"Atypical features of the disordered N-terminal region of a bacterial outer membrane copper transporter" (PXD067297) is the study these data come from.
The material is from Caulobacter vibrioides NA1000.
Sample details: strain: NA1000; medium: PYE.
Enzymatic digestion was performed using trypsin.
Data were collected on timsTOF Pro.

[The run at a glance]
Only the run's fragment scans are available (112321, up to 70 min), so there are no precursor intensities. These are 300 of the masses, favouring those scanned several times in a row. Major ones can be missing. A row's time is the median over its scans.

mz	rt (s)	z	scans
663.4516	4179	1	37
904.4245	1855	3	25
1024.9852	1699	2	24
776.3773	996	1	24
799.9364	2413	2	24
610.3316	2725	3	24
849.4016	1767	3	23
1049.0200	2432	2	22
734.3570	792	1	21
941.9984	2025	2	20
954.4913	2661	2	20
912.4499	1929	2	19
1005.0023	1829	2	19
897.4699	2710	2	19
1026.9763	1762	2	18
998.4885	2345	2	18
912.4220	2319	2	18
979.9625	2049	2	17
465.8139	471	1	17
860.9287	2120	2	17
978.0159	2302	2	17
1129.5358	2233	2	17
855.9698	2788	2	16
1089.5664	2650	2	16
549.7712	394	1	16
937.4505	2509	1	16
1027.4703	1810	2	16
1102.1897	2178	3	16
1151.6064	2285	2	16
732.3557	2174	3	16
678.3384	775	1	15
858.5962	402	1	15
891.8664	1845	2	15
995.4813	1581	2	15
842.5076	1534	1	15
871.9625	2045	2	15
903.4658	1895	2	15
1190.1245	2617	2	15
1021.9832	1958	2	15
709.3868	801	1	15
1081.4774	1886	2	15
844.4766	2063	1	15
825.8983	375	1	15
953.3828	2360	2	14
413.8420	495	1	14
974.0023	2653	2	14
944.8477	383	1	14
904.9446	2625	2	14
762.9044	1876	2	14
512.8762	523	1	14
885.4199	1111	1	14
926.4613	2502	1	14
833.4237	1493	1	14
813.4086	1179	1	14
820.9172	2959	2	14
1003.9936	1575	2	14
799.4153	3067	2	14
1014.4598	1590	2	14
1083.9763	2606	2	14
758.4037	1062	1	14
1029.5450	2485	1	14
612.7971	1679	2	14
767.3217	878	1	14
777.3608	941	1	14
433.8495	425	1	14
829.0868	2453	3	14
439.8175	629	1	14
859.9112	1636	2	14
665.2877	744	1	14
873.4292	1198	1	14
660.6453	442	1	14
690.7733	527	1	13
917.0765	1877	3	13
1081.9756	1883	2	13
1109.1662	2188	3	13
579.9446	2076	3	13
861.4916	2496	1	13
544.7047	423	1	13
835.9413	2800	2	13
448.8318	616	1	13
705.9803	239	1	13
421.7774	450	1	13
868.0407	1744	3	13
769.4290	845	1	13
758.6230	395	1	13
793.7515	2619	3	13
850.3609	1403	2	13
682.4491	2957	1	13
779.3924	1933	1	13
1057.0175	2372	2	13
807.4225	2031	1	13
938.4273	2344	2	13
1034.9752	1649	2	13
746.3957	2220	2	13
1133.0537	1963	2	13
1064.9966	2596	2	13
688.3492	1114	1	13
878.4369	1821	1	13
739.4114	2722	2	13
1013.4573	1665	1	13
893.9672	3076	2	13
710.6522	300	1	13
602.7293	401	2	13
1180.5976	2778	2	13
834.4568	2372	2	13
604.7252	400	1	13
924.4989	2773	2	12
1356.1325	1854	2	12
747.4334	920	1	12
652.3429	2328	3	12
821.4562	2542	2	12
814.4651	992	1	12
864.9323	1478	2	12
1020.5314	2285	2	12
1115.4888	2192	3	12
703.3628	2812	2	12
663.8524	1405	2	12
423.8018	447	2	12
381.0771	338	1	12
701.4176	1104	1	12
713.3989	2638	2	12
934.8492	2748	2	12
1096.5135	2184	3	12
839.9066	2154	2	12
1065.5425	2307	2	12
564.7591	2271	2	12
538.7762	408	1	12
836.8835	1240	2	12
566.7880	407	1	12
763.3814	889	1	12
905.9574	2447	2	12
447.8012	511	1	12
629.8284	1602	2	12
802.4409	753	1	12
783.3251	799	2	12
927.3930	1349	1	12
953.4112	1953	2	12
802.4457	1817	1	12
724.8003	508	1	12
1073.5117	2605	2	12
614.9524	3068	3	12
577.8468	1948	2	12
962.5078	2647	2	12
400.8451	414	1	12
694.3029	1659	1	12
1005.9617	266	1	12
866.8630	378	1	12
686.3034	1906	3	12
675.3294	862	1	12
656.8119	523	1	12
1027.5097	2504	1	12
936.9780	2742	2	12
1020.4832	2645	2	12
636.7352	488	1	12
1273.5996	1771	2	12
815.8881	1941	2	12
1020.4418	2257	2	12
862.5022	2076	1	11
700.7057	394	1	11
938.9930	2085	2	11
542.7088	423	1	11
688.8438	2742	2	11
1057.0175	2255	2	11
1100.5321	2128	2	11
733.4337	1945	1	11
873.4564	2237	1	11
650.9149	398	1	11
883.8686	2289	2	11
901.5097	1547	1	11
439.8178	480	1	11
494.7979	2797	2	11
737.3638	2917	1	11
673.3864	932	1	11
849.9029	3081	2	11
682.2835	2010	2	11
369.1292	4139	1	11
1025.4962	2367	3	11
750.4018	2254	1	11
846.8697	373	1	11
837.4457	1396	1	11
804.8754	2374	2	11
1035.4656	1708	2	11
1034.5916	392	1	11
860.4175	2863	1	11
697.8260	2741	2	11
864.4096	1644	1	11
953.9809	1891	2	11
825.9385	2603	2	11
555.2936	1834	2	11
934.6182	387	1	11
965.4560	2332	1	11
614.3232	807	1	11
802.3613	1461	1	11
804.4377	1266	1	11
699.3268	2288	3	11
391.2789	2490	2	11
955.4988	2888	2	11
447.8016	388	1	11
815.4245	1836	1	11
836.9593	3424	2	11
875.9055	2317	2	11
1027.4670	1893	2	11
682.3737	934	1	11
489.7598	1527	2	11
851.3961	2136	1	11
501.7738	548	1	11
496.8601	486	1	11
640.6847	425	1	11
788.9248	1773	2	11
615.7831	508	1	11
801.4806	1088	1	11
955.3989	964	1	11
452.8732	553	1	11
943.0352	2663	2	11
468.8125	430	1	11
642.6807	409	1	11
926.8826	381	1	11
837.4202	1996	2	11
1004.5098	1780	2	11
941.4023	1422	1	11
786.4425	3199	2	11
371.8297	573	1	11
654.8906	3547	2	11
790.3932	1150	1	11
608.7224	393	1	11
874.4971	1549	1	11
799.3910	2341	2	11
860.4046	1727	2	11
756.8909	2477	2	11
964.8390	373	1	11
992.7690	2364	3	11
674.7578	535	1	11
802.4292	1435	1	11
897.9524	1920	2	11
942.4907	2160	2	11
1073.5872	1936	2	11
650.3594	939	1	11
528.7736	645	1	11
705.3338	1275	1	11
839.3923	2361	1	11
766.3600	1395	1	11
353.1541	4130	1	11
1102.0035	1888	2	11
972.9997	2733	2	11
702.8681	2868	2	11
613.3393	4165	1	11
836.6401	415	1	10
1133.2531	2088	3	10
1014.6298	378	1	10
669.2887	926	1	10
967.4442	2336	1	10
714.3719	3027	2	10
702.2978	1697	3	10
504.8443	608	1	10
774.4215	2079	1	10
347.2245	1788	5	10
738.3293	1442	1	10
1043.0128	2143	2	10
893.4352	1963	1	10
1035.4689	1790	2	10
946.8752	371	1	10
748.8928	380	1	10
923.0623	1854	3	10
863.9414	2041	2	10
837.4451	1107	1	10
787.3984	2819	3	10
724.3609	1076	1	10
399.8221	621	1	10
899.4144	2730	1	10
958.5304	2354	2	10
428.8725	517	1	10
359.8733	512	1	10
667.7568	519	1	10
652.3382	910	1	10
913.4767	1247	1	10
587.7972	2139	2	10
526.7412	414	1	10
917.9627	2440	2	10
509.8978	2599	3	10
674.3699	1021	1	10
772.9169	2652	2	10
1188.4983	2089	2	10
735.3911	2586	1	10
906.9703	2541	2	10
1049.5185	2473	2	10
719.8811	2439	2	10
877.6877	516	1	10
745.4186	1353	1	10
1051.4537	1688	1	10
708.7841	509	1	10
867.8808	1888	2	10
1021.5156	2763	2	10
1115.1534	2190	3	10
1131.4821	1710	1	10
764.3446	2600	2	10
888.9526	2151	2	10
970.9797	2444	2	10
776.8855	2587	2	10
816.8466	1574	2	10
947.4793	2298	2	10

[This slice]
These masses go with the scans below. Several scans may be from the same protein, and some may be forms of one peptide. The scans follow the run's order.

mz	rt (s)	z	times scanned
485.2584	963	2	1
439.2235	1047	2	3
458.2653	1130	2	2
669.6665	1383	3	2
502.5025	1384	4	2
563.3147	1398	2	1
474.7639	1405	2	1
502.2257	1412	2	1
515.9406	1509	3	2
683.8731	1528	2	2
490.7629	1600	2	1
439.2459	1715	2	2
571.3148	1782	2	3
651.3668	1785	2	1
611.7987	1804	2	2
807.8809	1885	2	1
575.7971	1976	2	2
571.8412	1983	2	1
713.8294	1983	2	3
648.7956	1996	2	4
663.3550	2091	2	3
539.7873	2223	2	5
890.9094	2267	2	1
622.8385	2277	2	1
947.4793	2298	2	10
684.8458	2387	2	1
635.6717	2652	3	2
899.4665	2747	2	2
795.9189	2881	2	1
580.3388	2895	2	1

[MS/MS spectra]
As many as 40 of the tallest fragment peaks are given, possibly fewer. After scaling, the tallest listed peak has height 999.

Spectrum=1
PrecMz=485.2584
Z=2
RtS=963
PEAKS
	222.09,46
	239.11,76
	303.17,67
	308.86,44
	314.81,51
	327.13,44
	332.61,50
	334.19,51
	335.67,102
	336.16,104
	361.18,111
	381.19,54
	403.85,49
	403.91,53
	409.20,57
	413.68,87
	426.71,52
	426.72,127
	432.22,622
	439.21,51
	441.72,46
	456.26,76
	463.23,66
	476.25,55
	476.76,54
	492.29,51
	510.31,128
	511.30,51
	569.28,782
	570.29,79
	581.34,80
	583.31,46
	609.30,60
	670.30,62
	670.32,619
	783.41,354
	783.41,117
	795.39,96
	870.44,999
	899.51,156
Possible peptides: {"VSLTHAADR": 0.99}
Assigned peaks: internal TH = 239.11, y(6)++ = 335.67, y(3)+ = 361.18, internal THAA = 381.19, y(8)-H2O++ = 426.72, y(4)+ = 432.22, parent-H2O++ = 476.25, y(5)+ = 569.28, y(6)+ = 670.32, y(7)+ = 783.41, b(8)+ = 795.39, y(8)+ = 870.44

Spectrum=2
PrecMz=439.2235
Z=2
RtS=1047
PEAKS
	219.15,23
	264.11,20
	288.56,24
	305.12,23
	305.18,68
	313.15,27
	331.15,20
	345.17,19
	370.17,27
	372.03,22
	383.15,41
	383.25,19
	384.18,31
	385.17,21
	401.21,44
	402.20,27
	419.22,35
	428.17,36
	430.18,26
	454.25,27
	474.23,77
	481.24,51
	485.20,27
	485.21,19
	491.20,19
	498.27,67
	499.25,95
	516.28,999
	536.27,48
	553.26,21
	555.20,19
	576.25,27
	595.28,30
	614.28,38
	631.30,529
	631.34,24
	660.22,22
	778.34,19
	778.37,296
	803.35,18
Possible peptides: {"VFDPNTGK": 0.99}
Assigned peaks: a(2)+ = 219.15, y(3)+ = 305.18, internal PNT = 313.15, y(4)-H2O+ = 401.21, y(4)-NH3+ = 402.20, y(4)+ = 419.22, y(5)-H2O+ = 498.27, y(5)-NH3+ = 499.25, y(5)+ = 516.28, y(6)-NH3+ = 614.28, y(6)+ = 631.30, y(7)+ = 778.37

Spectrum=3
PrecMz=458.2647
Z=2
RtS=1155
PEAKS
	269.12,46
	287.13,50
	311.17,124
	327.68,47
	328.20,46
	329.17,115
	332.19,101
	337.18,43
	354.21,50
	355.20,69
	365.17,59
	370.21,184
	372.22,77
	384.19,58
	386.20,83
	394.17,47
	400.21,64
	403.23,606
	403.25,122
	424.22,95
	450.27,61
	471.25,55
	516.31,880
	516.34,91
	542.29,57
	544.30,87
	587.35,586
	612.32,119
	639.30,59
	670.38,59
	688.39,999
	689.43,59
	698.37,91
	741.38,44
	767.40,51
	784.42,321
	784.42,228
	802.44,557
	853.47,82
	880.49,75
Possible peptides: {"LNTAIANAK": 0.99}
Assigned peaks: internal NTA = 287.13, b(3)-H2O+ = 311.17, y(3)+ = 332.19, internal AIAN = 370.21, a(4)+ = 372.22, y(4)-NH3+ = 386.20, b(4)+ = 400.21, y(4)+ = 403.23, y(5)+ = 516.31, y(6)+ = 587.35, y(7)-H2O+ = 670.38, y(7)+ = 688.39, b(7)+ = 698.37, y(8)-H2O+ = 784.42, y(8)+ = 802.44

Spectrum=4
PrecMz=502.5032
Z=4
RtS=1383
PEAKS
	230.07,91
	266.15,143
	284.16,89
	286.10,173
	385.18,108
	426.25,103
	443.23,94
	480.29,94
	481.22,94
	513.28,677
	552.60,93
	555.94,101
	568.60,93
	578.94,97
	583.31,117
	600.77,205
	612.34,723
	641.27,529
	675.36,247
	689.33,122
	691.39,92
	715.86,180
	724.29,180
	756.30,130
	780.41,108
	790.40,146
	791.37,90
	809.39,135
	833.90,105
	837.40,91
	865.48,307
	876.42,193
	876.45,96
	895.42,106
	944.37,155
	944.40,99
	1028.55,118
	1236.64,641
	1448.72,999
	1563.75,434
Possible peptides: {"VGVSTDPDAHYGPVVSAAHK": 0.99}
Assigned peaks: y(4)+ = 426.25, b(10)-H2O++ = 481.22, y(5)+ = 513.28, y(11)++ = 583.31, y(6)+ = 612.34, internal PDAHYG = 641.27, b(14)-H2O++ = 689.33, y(14)-H2O++ = 715.86, b(16)++ = 791.37, y(9)+ = 865.48, y(17)++ = 876.42, y(10)+ = 1028.55, y(12)+ = 1236.64, y(14)+ = 1448.72, y(15)+ = 1563.75

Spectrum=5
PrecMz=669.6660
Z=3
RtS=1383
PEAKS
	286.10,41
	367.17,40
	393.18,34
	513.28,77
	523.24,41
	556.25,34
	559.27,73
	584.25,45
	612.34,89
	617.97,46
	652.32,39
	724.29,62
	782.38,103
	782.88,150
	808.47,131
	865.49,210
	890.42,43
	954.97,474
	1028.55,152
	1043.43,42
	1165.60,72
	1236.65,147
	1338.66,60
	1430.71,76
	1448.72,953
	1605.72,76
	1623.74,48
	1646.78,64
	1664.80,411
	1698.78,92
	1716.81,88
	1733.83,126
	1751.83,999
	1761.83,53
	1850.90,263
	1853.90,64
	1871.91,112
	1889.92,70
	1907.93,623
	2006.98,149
Same neutral mass as scan 4, in a different charge state and at about the same time. The peaks in common include that scan's y(5)+, y(6)+, y(9)+, y(10)+, y(12)+ and y(14)+.
Possible peptides: {"VGVSTDPDAHYGPVVSAAHK": 0.99}
Assigned peaks: y(5)+ = 513.28, b(6)+ = 559.27, internal PDAHY = 584.25, y(6)+ = 612.34, y(15)++ = 782.38, y(15)++ isotope = 782.88, y(8)+ = 808.47, y(9)+ = 865.49, y(10)+ = 1028.55, y(11)+ = 1165.60, y(12)+ = 1236.65, y(14)-H2O+ = 1430.71, y(14)+ = 1448.72, y(16)-H2O+ = 1646.78, y(16)+ = 1664.80, y(17)-H2O+ = 1733.83, y(17)+ = 1751.83, y(18)+ = 1850.90, y(19)-H2O+ = 1889.92, y(19)+ = 1907.93, parent+ = 2006.98

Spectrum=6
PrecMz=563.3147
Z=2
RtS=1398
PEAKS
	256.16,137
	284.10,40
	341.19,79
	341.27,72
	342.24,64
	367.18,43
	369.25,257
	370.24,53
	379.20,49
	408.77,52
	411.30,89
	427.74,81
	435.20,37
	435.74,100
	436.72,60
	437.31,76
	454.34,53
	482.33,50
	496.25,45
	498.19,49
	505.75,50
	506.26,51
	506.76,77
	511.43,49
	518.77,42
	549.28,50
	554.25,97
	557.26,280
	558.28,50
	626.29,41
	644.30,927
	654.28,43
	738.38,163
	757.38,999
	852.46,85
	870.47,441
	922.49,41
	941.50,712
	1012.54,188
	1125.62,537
Possible peptides: {"LAALLSSEHGK": 0.99}
Assigned peaks: b(3)+ = 256.16, y(3)+ = 341.19, b(4)+ = 369.25, y(7)++ = 379.20, y(8)++ = 435.74, a(5)+ = 454.34, b(5)+ = 482.33, y(5)+ = 557.26, y(6)-H2O+ = 626.29, y(6)+ = 644.30, y(7)+ = 757.38, y(8)-H2O+ = 852.46, y(8)+ = 870.47, b(9)+ = 922.49, y(9)+ = 941.50, y(10)+ = 1012.54, parent+ = 1125.62

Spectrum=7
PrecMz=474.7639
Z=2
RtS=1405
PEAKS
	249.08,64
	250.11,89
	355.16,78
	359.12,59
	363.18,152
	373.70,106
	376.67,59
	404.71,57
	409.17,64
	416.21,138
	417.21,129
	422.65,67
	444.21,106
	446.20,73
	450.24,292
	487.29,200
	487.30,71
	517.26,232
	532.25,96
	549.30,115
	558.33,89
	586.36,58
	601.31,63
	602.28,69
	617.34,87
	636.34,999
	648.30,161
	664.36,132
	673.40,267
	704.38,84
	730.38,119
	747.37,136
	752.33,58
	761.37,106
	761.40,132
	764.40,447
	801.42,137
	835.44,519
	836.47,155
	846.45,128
Possible peptides: {"IAQSVFQR": 0.99}
Assigned peaks: y(6)-H2O++ = 373.70, y(3)+ = 450.24, y(4)+ = 549.30, y(5)+ = 636.34, y(6)-NH3+ = 747.37, y(6)+ = 764.40, y(7)+ = 835.44

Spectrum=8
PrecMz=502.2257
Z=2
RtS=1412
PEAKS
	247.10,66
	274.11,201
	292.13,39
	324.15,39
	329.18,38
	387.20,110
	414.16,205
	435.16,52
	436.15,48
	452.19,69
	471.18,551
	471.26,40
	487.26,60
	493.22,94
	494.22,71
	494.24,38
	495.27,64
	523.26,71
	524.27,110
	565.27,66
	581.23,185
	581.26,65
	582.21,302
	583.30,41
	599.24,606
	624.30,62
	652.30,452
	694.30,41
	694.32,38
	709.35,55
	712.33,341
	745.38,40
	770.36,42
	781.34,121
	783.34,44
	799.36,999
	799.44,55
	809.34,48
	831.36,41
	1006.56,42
Possible peptides: {"GFSLQGHEE": 0.99}
Assigned peaks: b(3)+ = 292.13, b(4)-H2O+ = 387.20, y(3)+ = 414.16, internal QGHE = 452.19, y(4)+ = 471.18, parent-H2O++ = 493.22, y(5)-H2O+ = 581.23, y(5)-NH3+ = 582.21, y(5)+ = 599.24, y(6)-H2O+ = 694.32, y(6)+ = 712.33, y(7)-H2O+ = 781.34, y(7)+ = 799.36

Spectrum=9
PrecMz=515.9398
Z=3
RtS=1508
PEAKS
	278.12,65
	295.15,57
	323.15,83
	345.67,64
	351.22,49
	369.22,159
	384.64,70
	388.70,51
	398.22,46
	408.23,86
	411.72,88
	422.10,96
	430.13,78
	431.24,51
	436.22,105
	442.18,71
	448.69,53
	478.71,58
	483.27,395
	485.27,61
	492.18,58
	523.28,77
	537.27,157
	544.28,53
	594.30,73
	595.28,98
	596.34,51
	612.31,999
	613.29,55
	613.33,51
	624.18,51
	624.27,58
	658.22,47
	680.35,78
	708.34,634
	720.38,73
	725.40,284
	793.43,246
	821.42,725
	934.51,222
Possible peptides: {"GGAHITGGGLIENPPR": 0.99}
Assigned peaks: b(4)+ = 323.15, b(9)-H2O++ = 345.67, y(3)+ = 369.22, b(5)+ = 436.22, y(4)+ = 483.27, b(12)-H2O++ = 523.28, b(6)+ = 537.27, b(7)+ = 594.30, y(5)-NH3+ = 595.28, y(5)+ = 612.31, a(9)+ = 680.35, b(9)+ = 708.34, y(6)+ = 725.40, a(10)+ = 793.43, b(10)+ = 821.42, b(11)+ = 934.51

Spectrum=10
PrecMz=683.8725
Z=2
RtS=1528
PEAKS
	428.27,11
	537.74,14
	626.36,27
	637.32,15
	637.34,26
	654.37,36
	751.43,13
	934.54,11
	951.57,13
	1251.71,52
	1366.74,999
Possible peptides: {"DAAGTALLPERPR": 0.90}
Assigned peaks: y(3)+ = 428.27, y(12)++ = 626.36, y(5)-NH3+ = 637.34, y(5)+ = 654.37, y(8)-NH3+ = 934.54, y(8)+ = 951.57, y(12)+ = 1251.71, parent+ = 1366.74

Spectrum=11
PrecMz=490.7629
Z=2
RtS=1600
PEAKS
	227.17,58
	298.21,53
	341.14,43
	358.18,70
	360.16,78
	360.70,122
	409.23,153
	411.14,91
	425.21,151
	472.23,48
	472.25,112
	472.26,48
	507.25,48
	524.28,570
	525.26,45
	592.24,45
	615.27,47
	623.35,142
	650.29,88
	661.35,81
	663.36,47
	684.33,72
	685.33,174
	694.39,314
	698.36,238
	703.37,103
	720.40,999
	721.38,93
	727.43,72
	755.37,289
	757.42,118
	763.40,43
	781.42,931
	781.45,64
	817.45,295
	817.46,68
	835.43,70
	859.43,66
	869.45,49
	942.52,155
Possible peptides: {"YPPYLTAR": 0.90}
Assigned peaks: b(3)+ = 358.18, y(6)++ = 360.70, y(7)++ = 409.23, y(5)+ = 623.35, y(6)-NH3+ = 703.37, y(6)+ = 720.40, y(7)+ = 817.45

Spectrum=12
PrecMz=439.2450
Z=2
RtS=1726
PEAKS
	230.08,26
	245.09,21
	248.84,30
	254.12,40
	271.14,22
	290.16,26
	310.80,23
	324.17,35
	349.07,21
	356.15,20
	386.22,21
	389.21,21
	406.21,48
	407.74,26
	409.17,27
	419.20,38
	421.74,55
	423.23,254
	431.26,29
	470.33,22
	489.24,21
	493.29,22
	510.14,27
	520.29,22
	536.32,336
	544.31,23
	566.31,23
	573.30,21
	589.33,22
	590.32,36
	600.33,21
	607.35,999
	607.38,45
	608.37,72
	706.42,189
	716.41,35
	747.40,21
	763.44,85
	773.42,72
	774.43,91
Possible peptides: {"NGVAIFTR": 0.99}
Assigned peaks: b(3)+ = 271.14, b(4)-H2O+ = 324.17, y(3)-NH3+ = 406.21, y(3)+ = 423.23, y(4)+ = 536.32, y(5)-NH3+ = 590.32, y(5)+ = 607.35, y(6)+ = 706.42, y(7)+ = 763.44

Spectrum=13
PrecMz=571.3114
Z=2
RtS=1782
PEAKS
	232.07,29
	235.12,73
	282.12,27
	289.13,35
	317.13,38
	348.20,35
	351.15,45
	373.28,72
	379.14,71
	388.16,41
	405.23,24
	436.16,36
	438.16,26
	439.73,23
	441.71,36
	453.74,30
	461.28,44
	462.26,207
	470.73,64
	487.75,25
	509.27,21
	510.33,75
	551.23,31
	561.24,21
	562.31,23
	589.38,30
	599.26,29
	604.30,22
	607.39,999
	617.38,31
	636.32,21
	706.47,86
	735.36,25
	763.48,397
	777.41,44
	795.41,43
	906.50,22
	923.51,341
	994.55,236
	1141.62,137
Possible peptides: {"FAC[+57.0215]GVPHLLK": 0.99}
Assigned peaks: internal AC[+57.0215] = 232.07, internal PH = 235.12, internal C[+57.0215]GV = 317.13, internal PHL = 348.20, a(3)+ = 351.15, y(3)+ = 373.28, b(3)+ = 379.14, internal AC[+57.0215]GV = 388.16, b(4)+ = 436.16, b(8)++ = 441.71, y(8)-NH3++ = 453.74, internal PHLL = 461.28, y(8)++ = 462.26, y(4)+ = 510.33, parent-H2O++ = 562.31, y(5)+ = 607.39, y(6)+ = 706.47, y(7)+ = 763.48, y(8)+ = 923.51, y(9)+ = 994.55

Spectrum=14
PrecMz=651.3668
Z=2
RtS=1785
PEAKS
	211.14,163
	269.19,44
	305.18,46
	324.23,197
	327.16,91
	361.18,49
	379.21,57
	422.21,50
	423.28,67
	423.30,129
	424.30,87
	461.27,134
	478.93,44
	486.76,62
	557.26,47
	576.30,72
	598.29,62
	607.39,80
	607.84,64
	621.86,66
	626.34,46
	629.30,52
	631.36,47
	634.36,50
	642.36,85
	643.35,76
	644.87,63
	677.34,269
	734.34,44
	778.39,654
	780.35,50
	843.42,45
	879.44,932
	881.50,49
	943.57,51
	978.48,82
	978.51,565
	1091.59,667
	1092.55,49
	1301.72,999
Possible peptides: {"PLLVTTTDGVGTK": 0.99}
Assigned peaks: b(2)+ = 211.14, y(3)+ = 305.18, b(3)+ = 324.23, b(4)+ = 423.30, y(5)+ = 461.27, y(6)+ = 576.30, b(6)-H2O+ = 607.39, parent-H2O++ = 642.36, y(7)+ = 677.34, y(8)+ = 778.39, y(9)+ = 879.44, y(10)+ = 978.51, y(11)+ = 1091.59, parent+ = 1301.72

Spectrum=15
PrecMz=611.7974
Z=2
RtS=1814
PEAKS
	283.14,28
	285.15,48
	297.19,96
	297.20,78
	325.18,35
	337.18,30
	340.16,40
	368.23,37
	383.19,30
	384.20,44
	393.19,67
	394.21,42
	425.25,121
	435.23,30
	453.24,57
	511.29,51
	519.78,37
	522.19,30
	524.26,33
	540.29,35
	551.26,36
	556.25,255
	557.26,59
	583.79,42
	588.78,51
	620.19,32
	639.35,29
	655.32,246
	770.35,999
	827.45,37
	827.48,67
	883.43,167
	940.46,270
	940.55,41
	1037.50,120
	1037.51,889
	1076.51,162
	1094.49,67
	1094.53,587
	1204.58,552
Possible peptides: {"GAGPGIDVYSMR": 0.99}
Assigned peaks: b(4)+ = 283.14, internal GPGI = 325.18, b(5)+ = 340.16, internal PGID = 383.19, y(3)+ = 393.19, a(6)+ = 425.25, b(6)-H2O+ = 435.23, b(6)+ = 453.24, y(4)+ = 556.25, y(5)+ = 655.32, y(6)+ = 770.35, y(7)+ = 883.43, y(8)+ = 940.46, y(9)+ = 1037.51, y(10)-H2O+ = 1076.51, y(10)+ = 1094.53

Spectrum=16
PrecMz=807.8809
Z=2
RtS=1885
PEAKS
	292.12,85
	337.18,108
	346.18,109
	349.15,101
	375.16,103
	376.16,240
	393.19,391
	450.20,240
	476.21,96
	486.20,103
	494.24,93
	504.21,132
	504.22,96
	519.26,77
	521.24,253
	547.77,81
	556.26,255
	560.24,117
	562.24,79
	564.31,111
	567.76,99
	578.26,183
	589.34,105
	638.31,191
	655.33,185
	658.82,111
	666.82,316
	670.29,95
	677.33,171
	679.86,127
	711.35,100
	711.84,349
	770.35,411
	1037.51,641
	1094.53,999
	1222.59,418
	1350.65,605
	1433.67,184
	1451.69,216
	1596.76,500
Relative to scan 15, this peptide measures about 392.17 Da heavier. The peaks in common include scan 15's y(3)+, y(4)+, y(5)+, y(6)+, y(9)+ and y(10)+.
Possible peptides: {"YTQGAGPGIDVYSMR": 0.99}
Assigned peaks: b(3)-H2O+ = 375.16, y(3)-NH3+ = 376.16, y(3)+ = 393.19, b(4)+ = 450.20, b(5)-NH3+ = 504.21, y(9)++ = 519.26, b(5)+ = 521.24, y(10)++ = 547.77, y(4)+ = 556.26, b(6)-H2O+ = 560.24, b(6)+ = 578.26, y(5)+ = 655.33, y(13)-H2O++ = 666.82, y(6)+ = 770.35, y(9)+ = 1037.51, y(10)+ = 1094.53, y(13)+ = 1350.65, y(14)-H2O+ = 1433.67, y(14)+ = 1451.69

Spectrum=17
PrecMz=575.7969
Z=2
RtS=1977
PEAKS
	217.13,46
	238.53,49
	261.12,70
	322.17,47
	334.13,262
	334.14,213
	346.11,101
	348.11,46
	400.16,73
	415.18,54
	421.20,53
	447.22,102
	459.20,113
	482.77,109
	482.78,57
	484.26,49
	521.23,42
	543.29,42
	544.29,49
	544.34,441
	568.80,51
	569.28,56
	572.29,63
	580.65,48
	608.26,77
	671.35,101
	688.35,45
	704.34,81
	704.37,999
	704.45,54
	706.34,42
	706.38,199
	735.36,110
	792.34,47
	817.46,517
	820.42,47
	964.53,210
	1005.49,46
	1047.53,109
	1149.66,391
Possible peptides: {"DAFIC[+57.0215]GQLVK": 0.99}
Assigned peaks: b(3)+ = 334.14, b(4)+ = 447.22, y(8)++ = 482.77, y(5)+ = 544.34, y(6)+ = 704.37, b(7)+ = 792.34, y(7)+ = 817.46, y(8)+ = 964.53

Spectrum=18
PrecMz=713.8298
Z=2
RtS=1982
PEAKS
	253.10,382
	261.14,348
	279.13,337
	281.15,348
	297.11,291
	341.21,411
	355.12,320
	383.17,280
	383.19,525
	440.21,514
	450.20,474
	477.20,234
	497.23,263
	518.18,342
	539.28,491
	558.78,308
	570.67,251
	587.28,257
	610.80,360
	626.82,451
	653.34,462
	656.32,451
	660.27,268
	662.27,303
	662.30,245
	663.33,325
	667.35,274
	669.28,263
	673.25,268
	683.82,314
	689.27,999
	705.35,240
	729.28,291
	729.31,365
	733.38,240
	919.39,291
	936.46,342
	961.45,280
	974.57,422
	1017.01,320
Possible peptides: {"GEYTQGAGPGIDVY": 0.55}
Assigned peaks: y(2)+ = 281.15, y(6)+ = 663.33

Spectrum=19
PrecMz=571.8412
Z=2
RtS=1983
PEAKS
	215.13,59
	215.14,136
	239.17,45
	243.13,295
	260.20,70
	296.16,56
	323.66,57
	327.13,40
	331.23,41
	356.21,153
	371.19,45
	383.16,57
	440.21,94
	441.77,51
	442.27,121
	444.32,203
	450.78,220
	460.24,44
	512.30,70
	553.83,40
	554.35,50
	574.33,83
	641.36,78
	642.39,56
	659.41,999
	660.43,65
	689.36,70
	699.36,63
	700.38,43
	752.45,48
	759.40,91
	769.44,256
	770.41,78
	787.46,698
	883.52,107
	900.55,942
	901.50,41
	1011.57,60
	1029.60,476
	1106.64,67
Possible peptides: {"LTGGAAVEALIK": 0.90}
Assigned peaks: b(2)+ = 215.14, y(2)+ = 260.20, y(4)+ = 444.32, b(8)+ = 699.36, b(9)+ = 770.41, y(11)-H2O+ = 1011.57, y(11)+ = 1029.60

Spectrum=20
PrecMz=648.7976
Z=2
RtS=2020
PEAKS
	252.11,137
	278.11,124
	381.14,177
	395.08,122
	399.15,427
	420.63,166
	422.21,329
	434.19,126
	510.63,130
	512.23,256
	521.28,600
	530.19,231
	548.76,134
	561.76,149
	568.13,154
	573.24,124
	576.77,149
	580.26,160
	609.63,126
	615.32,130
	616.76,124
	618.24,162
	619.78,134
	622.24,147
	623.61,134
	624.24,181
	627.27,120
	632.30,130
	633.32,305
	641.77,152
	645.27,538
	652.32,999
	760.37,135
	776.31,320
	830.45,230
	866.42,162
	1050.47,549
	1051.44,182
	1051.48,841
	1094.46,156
Possible peptides: {"NHGLVMPDADLD": 0.90}
Assigned peaks: b(2)+ = 252.11, internal PDAD = 399.15, b(4)+ = 422.21, b(5)+ = 521.28, y(6)-H2O+ = 627.27, y(6)+ = 645.27, b(6)+ = 652.32, y(7)+ = 776.31, b(10)+ = 1050.47

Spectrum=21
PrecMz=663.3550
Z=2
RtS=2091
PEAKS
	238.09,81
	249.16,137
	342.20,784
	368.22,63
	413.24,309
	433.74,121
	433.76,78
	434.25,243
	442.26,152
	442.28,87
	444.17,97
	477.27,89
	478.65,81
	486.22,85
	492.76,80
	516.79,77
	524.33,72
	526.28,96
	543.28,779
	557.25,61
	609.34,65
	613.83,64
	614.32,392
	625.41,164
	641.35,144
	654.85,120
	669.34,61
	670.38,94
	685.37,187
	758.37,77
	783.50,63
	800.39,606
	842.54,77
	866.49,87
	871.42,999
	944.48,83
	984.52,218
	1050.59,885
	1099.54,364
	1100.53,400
Possible peptides: {"LLDLADAAPAEAR": 0.99}
Assigned peaks: b(3)+ = 342.20, internal LDLA = 413.24, y(10)++ = 492.76, y(5)+ = 543.28, y(6)+ = 614.32, b(6)+ = 641.35, parent-NH3++ = 654.85, y(7)+ = 685.37, y(8)+ = 800.39, y(9)+ = 871.42, y(10)+ = 984.52, y(11)+ = 1099.54, y(11)+ isotope = 1100.53

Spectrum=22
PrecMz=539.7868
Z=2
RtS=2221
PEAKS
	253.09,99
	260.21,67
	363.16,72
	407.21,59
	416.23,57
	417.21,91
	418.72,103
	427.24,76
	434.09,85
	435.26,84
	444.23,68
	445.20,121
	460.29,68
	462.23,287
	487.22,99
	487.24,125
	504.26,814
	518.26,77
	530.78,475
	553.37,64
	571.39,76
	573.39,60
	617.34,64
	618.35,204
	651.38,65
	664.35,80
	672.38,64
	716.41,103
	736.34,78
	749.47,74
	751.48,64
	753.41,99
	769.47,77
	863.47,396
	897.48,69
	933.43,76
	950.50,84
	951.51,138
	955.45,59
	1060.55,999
Possible peptides: {"QSFVIPTMR": 0.99}
Assigned peaks: b(3)+ = 363.16, y(3)+ = 407.21, b(4)-H2O+ = 444.23, b(4)+ = 462.23, y(4)-NH3+ = 487.22, y(4)+ = 504.26, parent-H2O++ = 530.78, y(5)+ = 617.34, b(6)+ = 672.38, y(6)+ = 716.41, y(7)+ = 863.47, y(8)+ = 950.50

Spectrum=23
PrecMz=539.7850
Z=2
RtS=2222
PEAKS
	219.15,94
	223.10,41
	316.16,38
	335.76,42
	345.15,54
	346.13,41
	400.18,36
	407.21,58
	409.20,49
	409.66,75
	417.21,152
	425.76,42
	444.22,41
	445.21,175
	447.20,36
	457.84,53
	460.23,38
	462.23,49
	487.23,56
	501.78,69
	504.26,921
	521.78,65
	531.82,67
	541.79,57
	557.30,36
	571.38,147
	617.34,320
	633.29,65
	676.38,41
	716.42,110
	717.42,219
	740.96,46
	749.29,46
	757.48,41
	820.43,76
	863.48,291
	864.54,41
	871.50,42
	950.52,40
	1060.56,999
Same precursor as scan 22 and at about the same time. The peaks in common include scan 22's b(4)+, y(3)+, y(4)+, y(5)+, y(6)+ and y(7)+.
Possible peptides: {"QSFVIPTMR": 0.99}
Assigned peaks: b(3)-H2O+ = 345.15, b(3)-NH3+ = 346.13, y(3)+ = 407.21, b(4)-H2O+ = 444.22, b(4)-NH3+ = 445.21, b(4)+ = 462.23, y(4)-NH3+ = 487.23, y(4)+ = 504.26, b(5)-H2O+ = 557.30, y(5)+ = 617.34, y(6)+ = 716.42, y(7)+ = 863.48, y(8)+ = 950.52

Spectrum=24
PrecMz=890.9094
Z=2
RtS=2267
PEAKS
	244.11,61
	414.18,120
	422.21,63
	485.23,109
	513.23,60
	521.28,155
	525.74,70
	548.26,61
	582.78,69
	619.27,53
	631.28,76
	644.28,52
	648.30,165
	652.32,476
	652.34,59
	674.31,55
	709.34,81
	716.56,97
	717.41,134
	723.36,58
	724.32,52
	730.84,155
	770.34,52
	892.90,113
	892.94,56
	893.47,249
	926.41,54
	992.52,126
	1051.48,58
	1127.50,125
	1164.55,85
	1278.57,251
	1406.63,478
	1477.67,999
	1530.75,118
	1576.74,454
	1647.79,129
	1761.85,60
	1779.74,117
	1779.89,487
Possible peptides: {"NHGLVMPDADLDQAVAD": 0.99}
Assigned peaks: y(5)-H2O+ = 485.23, b(5)+ = 521.28, b(10)++ = 525.74, b(12)-NH3++ = 631.28, b(6)+ = 652.32, b(12)+ = 1278.57, b(13)+ = 1406.63, b(14)+ = 1477.67, b(15)+ = 1576.74, b(16)+ = 1647.79

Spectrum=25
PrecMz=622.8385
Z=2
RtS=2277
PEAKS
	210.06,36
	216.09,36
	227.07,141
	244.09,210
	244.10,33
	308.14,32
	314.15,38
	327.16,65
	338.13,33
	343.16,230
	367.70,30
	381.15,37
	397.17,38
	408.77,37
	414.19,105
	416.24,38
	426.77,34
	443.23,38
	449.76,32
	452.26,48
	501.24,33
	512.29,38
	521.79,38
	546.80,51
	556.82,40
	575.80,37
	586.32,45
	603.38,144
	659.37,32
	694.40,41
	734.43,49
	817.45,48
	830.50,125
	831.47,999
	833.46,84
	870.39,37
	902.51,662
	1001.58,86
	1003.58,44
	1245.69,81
Possible peptides: {"DQVAPMLTTLR": 0.99}
Assigned peaks: b(2)-NH3+ = 227.07, b(2)+ = 244.09, b(3)+ = 343.16, b(4)-NH3+ = 397.17, b(4)+ = 414.19, y(7)++ = 416.24, y(10)-NH3++ = 556.82, y(5)+ = 603.38, y(6)+ = 734.43, y(7)+ = 831.47, y(8)+ = 902.51, y(9)+ = 1001.58

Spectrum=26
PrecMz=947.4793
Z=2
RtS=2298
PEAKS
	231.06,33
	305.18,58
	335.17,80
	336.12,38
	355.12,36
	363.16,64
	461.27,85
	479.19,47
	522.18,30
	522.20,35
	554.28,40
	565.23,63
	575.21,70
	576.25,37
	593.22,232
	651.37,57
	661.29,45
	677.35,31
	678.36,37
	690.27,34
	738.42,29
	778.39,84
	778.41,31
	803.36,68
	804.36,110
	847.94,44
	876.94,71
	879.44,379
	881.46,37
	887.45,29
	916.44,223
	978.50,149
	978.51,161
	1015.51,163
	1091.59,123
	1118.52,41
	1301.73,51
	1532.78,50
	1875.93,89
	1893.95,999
Against scan 14, this peptide measures about 592.22 Da heavier. The peaks in common include that scan's y(3)+, y(5)+, y(7)+, y(8)+, y(9)+, y(10)+ and y(11)+. Moved by the same mass: scan 14's b(2)+ to 803.36 (b(8)+ here), b(3)+ to 916.44 (b(9)+ here), b(4)+ to 1015.51 (b(10)+ here).
Possible peptides: {"AAGYDDPLLVTTTDGVGTK": 0.99}
Assigned peaks: y(3)+ = 305.18, internal GYD = 336.12, b(4)+ = 363.16, y(5)+ = 461.27, b(6)-H2O+ = 575.21, b(6)+ = 593.22, y(13)++ = 651.37, y(7)+ = 677.35, b(7)+ = 690.27, y(8)+ = 778.39, b(8)+ = 803.36, y(16)++ = 847.94, y(9)+ = 879.44, b(9)+ = 916.44, y(10)+ = 978.51, b(10)+ = 1015.51, y(11)+ = 1091.59, y(13)+ = 1301.73, parent+ = 1893.95

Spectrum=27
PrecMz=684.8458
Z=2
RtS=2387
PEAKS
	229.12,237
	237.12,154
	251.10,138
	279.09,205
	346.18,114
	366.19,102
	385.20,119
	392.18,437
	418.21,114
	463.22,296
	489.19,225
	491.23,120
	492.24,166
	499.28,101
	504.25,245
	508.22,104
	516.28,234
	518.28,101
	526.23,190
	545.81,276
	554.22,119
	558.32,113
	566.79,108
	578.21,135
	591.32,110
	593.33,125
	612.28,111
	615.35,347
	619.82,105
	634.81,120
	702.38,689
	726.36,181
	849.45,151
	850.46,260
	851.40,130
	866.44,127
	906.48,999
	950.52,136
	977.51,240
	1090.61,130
Possible peptides: {"YDLAGFSVGAVNR": 0.99}
Assigned peaks: internal DL = 229.12, a(2)+ = 251.10, b(3)+ = 392.18, b(4)+ = 463.22, y(5)+ = 516.28, y(11)++ = 545.81, y(6)+ = 615.35, y(7)+ = 702.38, y(8)+ = 849.45, y(9)+ = 906.48, y(10)+ = 977.51, y(11)+ = 1090.61

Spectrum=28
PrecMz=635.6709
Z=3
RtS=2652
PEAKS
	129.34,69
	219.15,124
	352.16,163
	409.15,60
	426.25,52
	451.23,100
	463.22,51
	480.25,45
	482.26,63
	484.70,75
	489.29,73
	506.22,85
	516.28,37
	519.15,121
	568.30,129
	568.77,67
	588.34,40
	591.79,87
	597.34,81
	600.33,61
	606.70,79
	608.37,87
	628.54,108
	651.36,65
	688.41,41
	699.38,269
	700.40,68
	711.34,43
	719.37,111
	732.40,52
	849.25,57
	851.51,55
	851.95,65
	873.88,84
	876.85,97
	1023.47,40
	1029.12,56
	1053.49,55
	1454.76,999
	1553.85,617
Possible peptides: {"GFFVGPTLFDHVKPTSR": 0.70}
Assigned peaks: b(3)+ = 352.16, b(4)+ = 451.23, internal DHVK = 480.25, y(5)+ = 588.34, y(10)++ = 600.33, y(12)++ = 699.38, internal PTLFDH = 711.34, y(13)-NH3++ = 719.37, y(13)+ = 1454.76, y(14)+ = 1553.85

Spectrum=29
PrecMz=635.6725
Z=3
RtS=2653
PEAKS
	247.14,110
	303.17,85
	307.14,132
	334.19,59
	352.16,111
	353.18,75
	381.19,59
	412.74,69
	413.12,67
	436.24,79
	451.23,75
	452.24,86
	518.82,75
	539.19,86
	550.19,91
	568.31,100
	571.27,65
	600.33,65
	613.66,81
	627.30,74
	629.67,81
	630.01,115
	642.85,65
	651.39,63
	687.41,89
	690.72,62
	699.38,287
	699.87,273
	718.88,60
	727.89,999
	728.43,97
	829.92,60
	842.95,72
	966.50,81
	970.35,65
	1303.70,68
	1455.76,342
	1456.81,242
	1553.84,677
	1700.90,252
Possible peptides: {"GFFVGPTLFDHVKPTSR": 0.99}
Assigned peaks: internal FV = 247.14, b(3)+ = 352.16, y(7)++ = 412.74, b(4)+ = 451.23, y(10)++ = 600.33, parent-H2O+++ = 629.67, y(6)+ = 687.41, y(12)++ = 699.38, y(13)-H2O++ = 718.88, y(13)++ = 727.89, b(9)+ = 966.50, y(14)+ = 1553.84, y(15)+ = 1700.90

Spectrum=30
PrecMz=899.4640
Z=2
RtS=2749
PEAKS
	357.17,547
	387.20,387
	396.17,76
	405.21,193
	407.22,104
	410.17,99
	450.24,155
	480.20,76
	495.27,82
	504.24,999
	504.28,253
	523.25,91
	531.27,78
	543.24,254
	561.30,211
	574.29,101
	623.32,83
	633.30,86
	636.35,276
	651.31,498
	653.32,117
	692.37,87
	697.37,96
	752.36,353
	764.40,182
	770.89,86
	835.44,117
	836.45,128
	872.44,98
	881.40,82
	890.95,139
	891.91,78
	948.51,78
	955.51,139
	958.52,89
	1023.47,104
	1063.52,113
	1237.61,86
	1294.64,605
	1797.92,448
Compared with scan 7, the neutral mass is about 849.40 Da heavier. Recurring here: that scan's y(3)+, y(5)+, y(6)+ and y(7)+.
Possible peptides: {"AVSFVGSSDIAQSVFQR": 0.99}
Assigned peaks: b(4)-H2O+ = 387.20, b(4)+ = 405.21, y(3)+ = 450.24, b(5)+ = 504.28, b(6)+ = 561.30, y(5)+ = 636.35, y(13)++ = 697.37, y(6)+ = 764.40, y(14)++ = 770.89, y(7)+ = 835.44, parent-NH3++ = 890.95, y(8)+ = 948.51, y(11)+ = 1237.61, y(12)+ = 1294.64

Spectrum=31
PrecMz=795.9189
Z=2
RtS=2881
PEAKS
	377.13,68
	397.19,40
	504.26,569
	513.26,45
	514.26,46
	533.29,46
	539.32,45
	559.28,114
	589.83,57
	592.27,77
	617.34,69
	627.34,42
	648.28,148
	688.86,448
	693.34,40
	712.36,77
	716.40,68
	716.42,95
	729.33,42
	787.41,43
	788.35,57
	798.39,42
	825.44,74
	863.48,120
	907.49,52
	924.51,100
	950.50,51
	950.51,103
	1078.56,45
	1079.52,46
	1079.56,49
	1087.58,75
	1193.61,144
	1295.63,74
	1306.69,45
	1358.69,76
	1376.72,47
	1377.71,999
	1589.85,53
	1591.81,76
Compared with scan 22, this peptide measures about 512.26 Da heavier. The peaks in common include scan 22's y(4)+, y(5)+, y(6)+, y(7)+ and y(8)+.
Possible peptides: {"GGAVLDQSFVIPTMR": 0.99}
Assigned peaks: y(4)+ = 504.26, b(6)+ = 513.26, y(5)+ = 617.34, y(6)+ = 716.42, parent-NH3++ = 787.41, y(7)+ = 863.48, y(8)+ = 950.51, y(9)+ = 1078.56, y(9)+ isotope = 1079.56, b(11)+ = 1087.58, y(10)+ = 1193.61, y(11)+ = 1306.69

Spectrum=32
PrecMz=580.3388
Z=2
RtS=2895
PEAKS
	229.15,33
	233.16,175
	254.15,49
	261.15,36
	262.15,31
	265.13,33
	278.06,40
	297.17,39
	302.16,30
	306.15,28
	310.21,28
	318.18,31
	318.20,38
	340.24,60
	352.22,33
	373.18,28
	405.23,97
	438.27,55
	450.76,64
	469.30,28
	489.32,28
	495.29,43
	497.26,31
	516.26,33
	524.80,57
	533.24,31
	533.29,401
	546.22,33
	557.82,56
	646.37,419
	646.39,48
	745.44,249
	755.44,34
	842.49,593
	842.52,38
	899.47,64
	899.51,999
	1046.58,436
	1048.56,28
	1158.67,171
Possible peptides: {"IFGPVLQMVR": 0.99}
Assigned peaks: a(2)+ = 233.16, internal GPV = 254.15, b(2)+ = 261.15, b(3)+ = 318.18, y(3)+ = 405.23, y(4)-NH3+ = 516.26, y(4)+ = 533.29, y(5)+ = 646.37, y(6)+ = 745.44, b(7)+ = 755.44, y(7)+ = 842.49, y(8)+ = 899.51, y(9)+ = 1046.58

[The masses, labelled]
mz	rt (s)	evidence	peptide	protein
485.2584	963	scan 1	VSLTHAADR	ABC-type multidrug transport system, ATPase component (A0A0H3C936)
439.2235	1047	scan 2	VFDPNTGK	iolA
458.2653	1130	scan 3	LNTAIANAK	iolA
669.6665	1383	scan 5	VGVSTDPDAHYGPVVSAAHK	iolA
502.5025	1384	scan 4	VGVSTDPDAHYGPVVSAAHK	iolA
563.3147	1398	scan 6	LAALLSSEHGK	iolA
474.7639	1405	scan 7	IAQSVFQR	iolA
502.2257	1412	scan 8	GFSLQGHEE	iolA
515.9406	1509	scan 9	GGAHITGGGLIENPPR	purM
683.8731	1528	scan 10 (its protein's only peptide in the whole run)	DAAGTALLPERPR	norM (rests on one peptide)
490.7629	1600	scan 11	YPPYLTAR	ABC-type multidrug transport system, ATPase component (A0A0H3C936)
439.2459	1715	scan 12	NGVAIFTR	iolA
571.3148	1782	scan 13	FAC[+57.0215]GVPHLLK	iolA
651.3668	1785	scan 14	PLLVTTTDGVGTK	purM
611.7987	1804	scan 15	GAGPGIDVYSMR	iolA
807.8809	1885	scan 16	YTQGAGPGIDVYSMR	iolA
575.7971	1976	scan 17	DAFIC[+57.0215]GQLVK	purM
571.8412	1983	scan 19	LTGGAAVEALIK	Uncharacterized protein (A0A0H3C339)
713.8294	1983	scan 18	GEYTQGAGPGIDVY (uncertain)	iolA, if the peptide is right
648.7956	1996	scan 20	NHGLVMPDADLD	iolA
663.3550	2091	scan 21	LLDLADAAPAEAR	Uncharacterized protein (A0A0H3C339)
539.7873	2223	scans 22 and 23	QSFVIPTMR	iolA
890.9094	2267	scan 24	NHGLVMPDADLDQAVAD	iolA
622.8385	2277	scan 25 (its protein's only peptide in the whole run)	DQVAPMLTTLR	LacI-family transcriptional regulator (A0A0H3C9V7) (rests on one peptide)
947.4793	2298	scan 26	AAGYDDPLLVTTTDGVGTK	purM
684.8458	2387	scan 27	YDLAGFSVGAVNR	purM
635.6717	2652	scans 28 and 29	GFFVGPTLFDHVKPTSR	iolA
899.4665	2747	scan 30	AVSFVGSSDIAQSVFQR	iolA
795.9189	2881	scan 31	GGAVLDQSFVIPTMR	iolA
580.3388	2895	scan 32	IFGPVLQMVR	iolA

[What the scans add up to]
- Scans 1 and 11: 2 peptides of ABC-type multidrug transport system, ATPase component (CCNA_01335, A0A0H3C936). These scans cover residues 86-93 and 117-125 of its 305 residues.
- Scans 2, 3, 4, 5, 6, 7, 8, 12, 13, 15, 16, 20, 22, 23, 24, 29, 30, 31 and 32: 17 peptides of methylmalonate-semialdehyde dehydrogenase (CoA acylating) (iolA, A0A0H3C960). These scans cover residues 24-31, 44-52, 84-94, 112-121, 124-138, 221-237, 253-269, 312-331, 354-379, 385-394, 412-419 and 486-500 of its 500 residues. Scans 18 and 28 may belong here too.
- Scans 9, 14, 17, 26 and 27: 5 peptides of Phosphoribosylformylglycinamidine cyclo-ligase (purM, A0A0H3C924). These scans cover residues 54-72, 156-168, 249-264 and 331-340 of its 341 residues.
- Scans 19 and 21: 2 peptides of Uncharacterized protein (CCNA_00236, A0A0H3C339). These scans cover residues 229-241 and 284-295 of its 565 residues.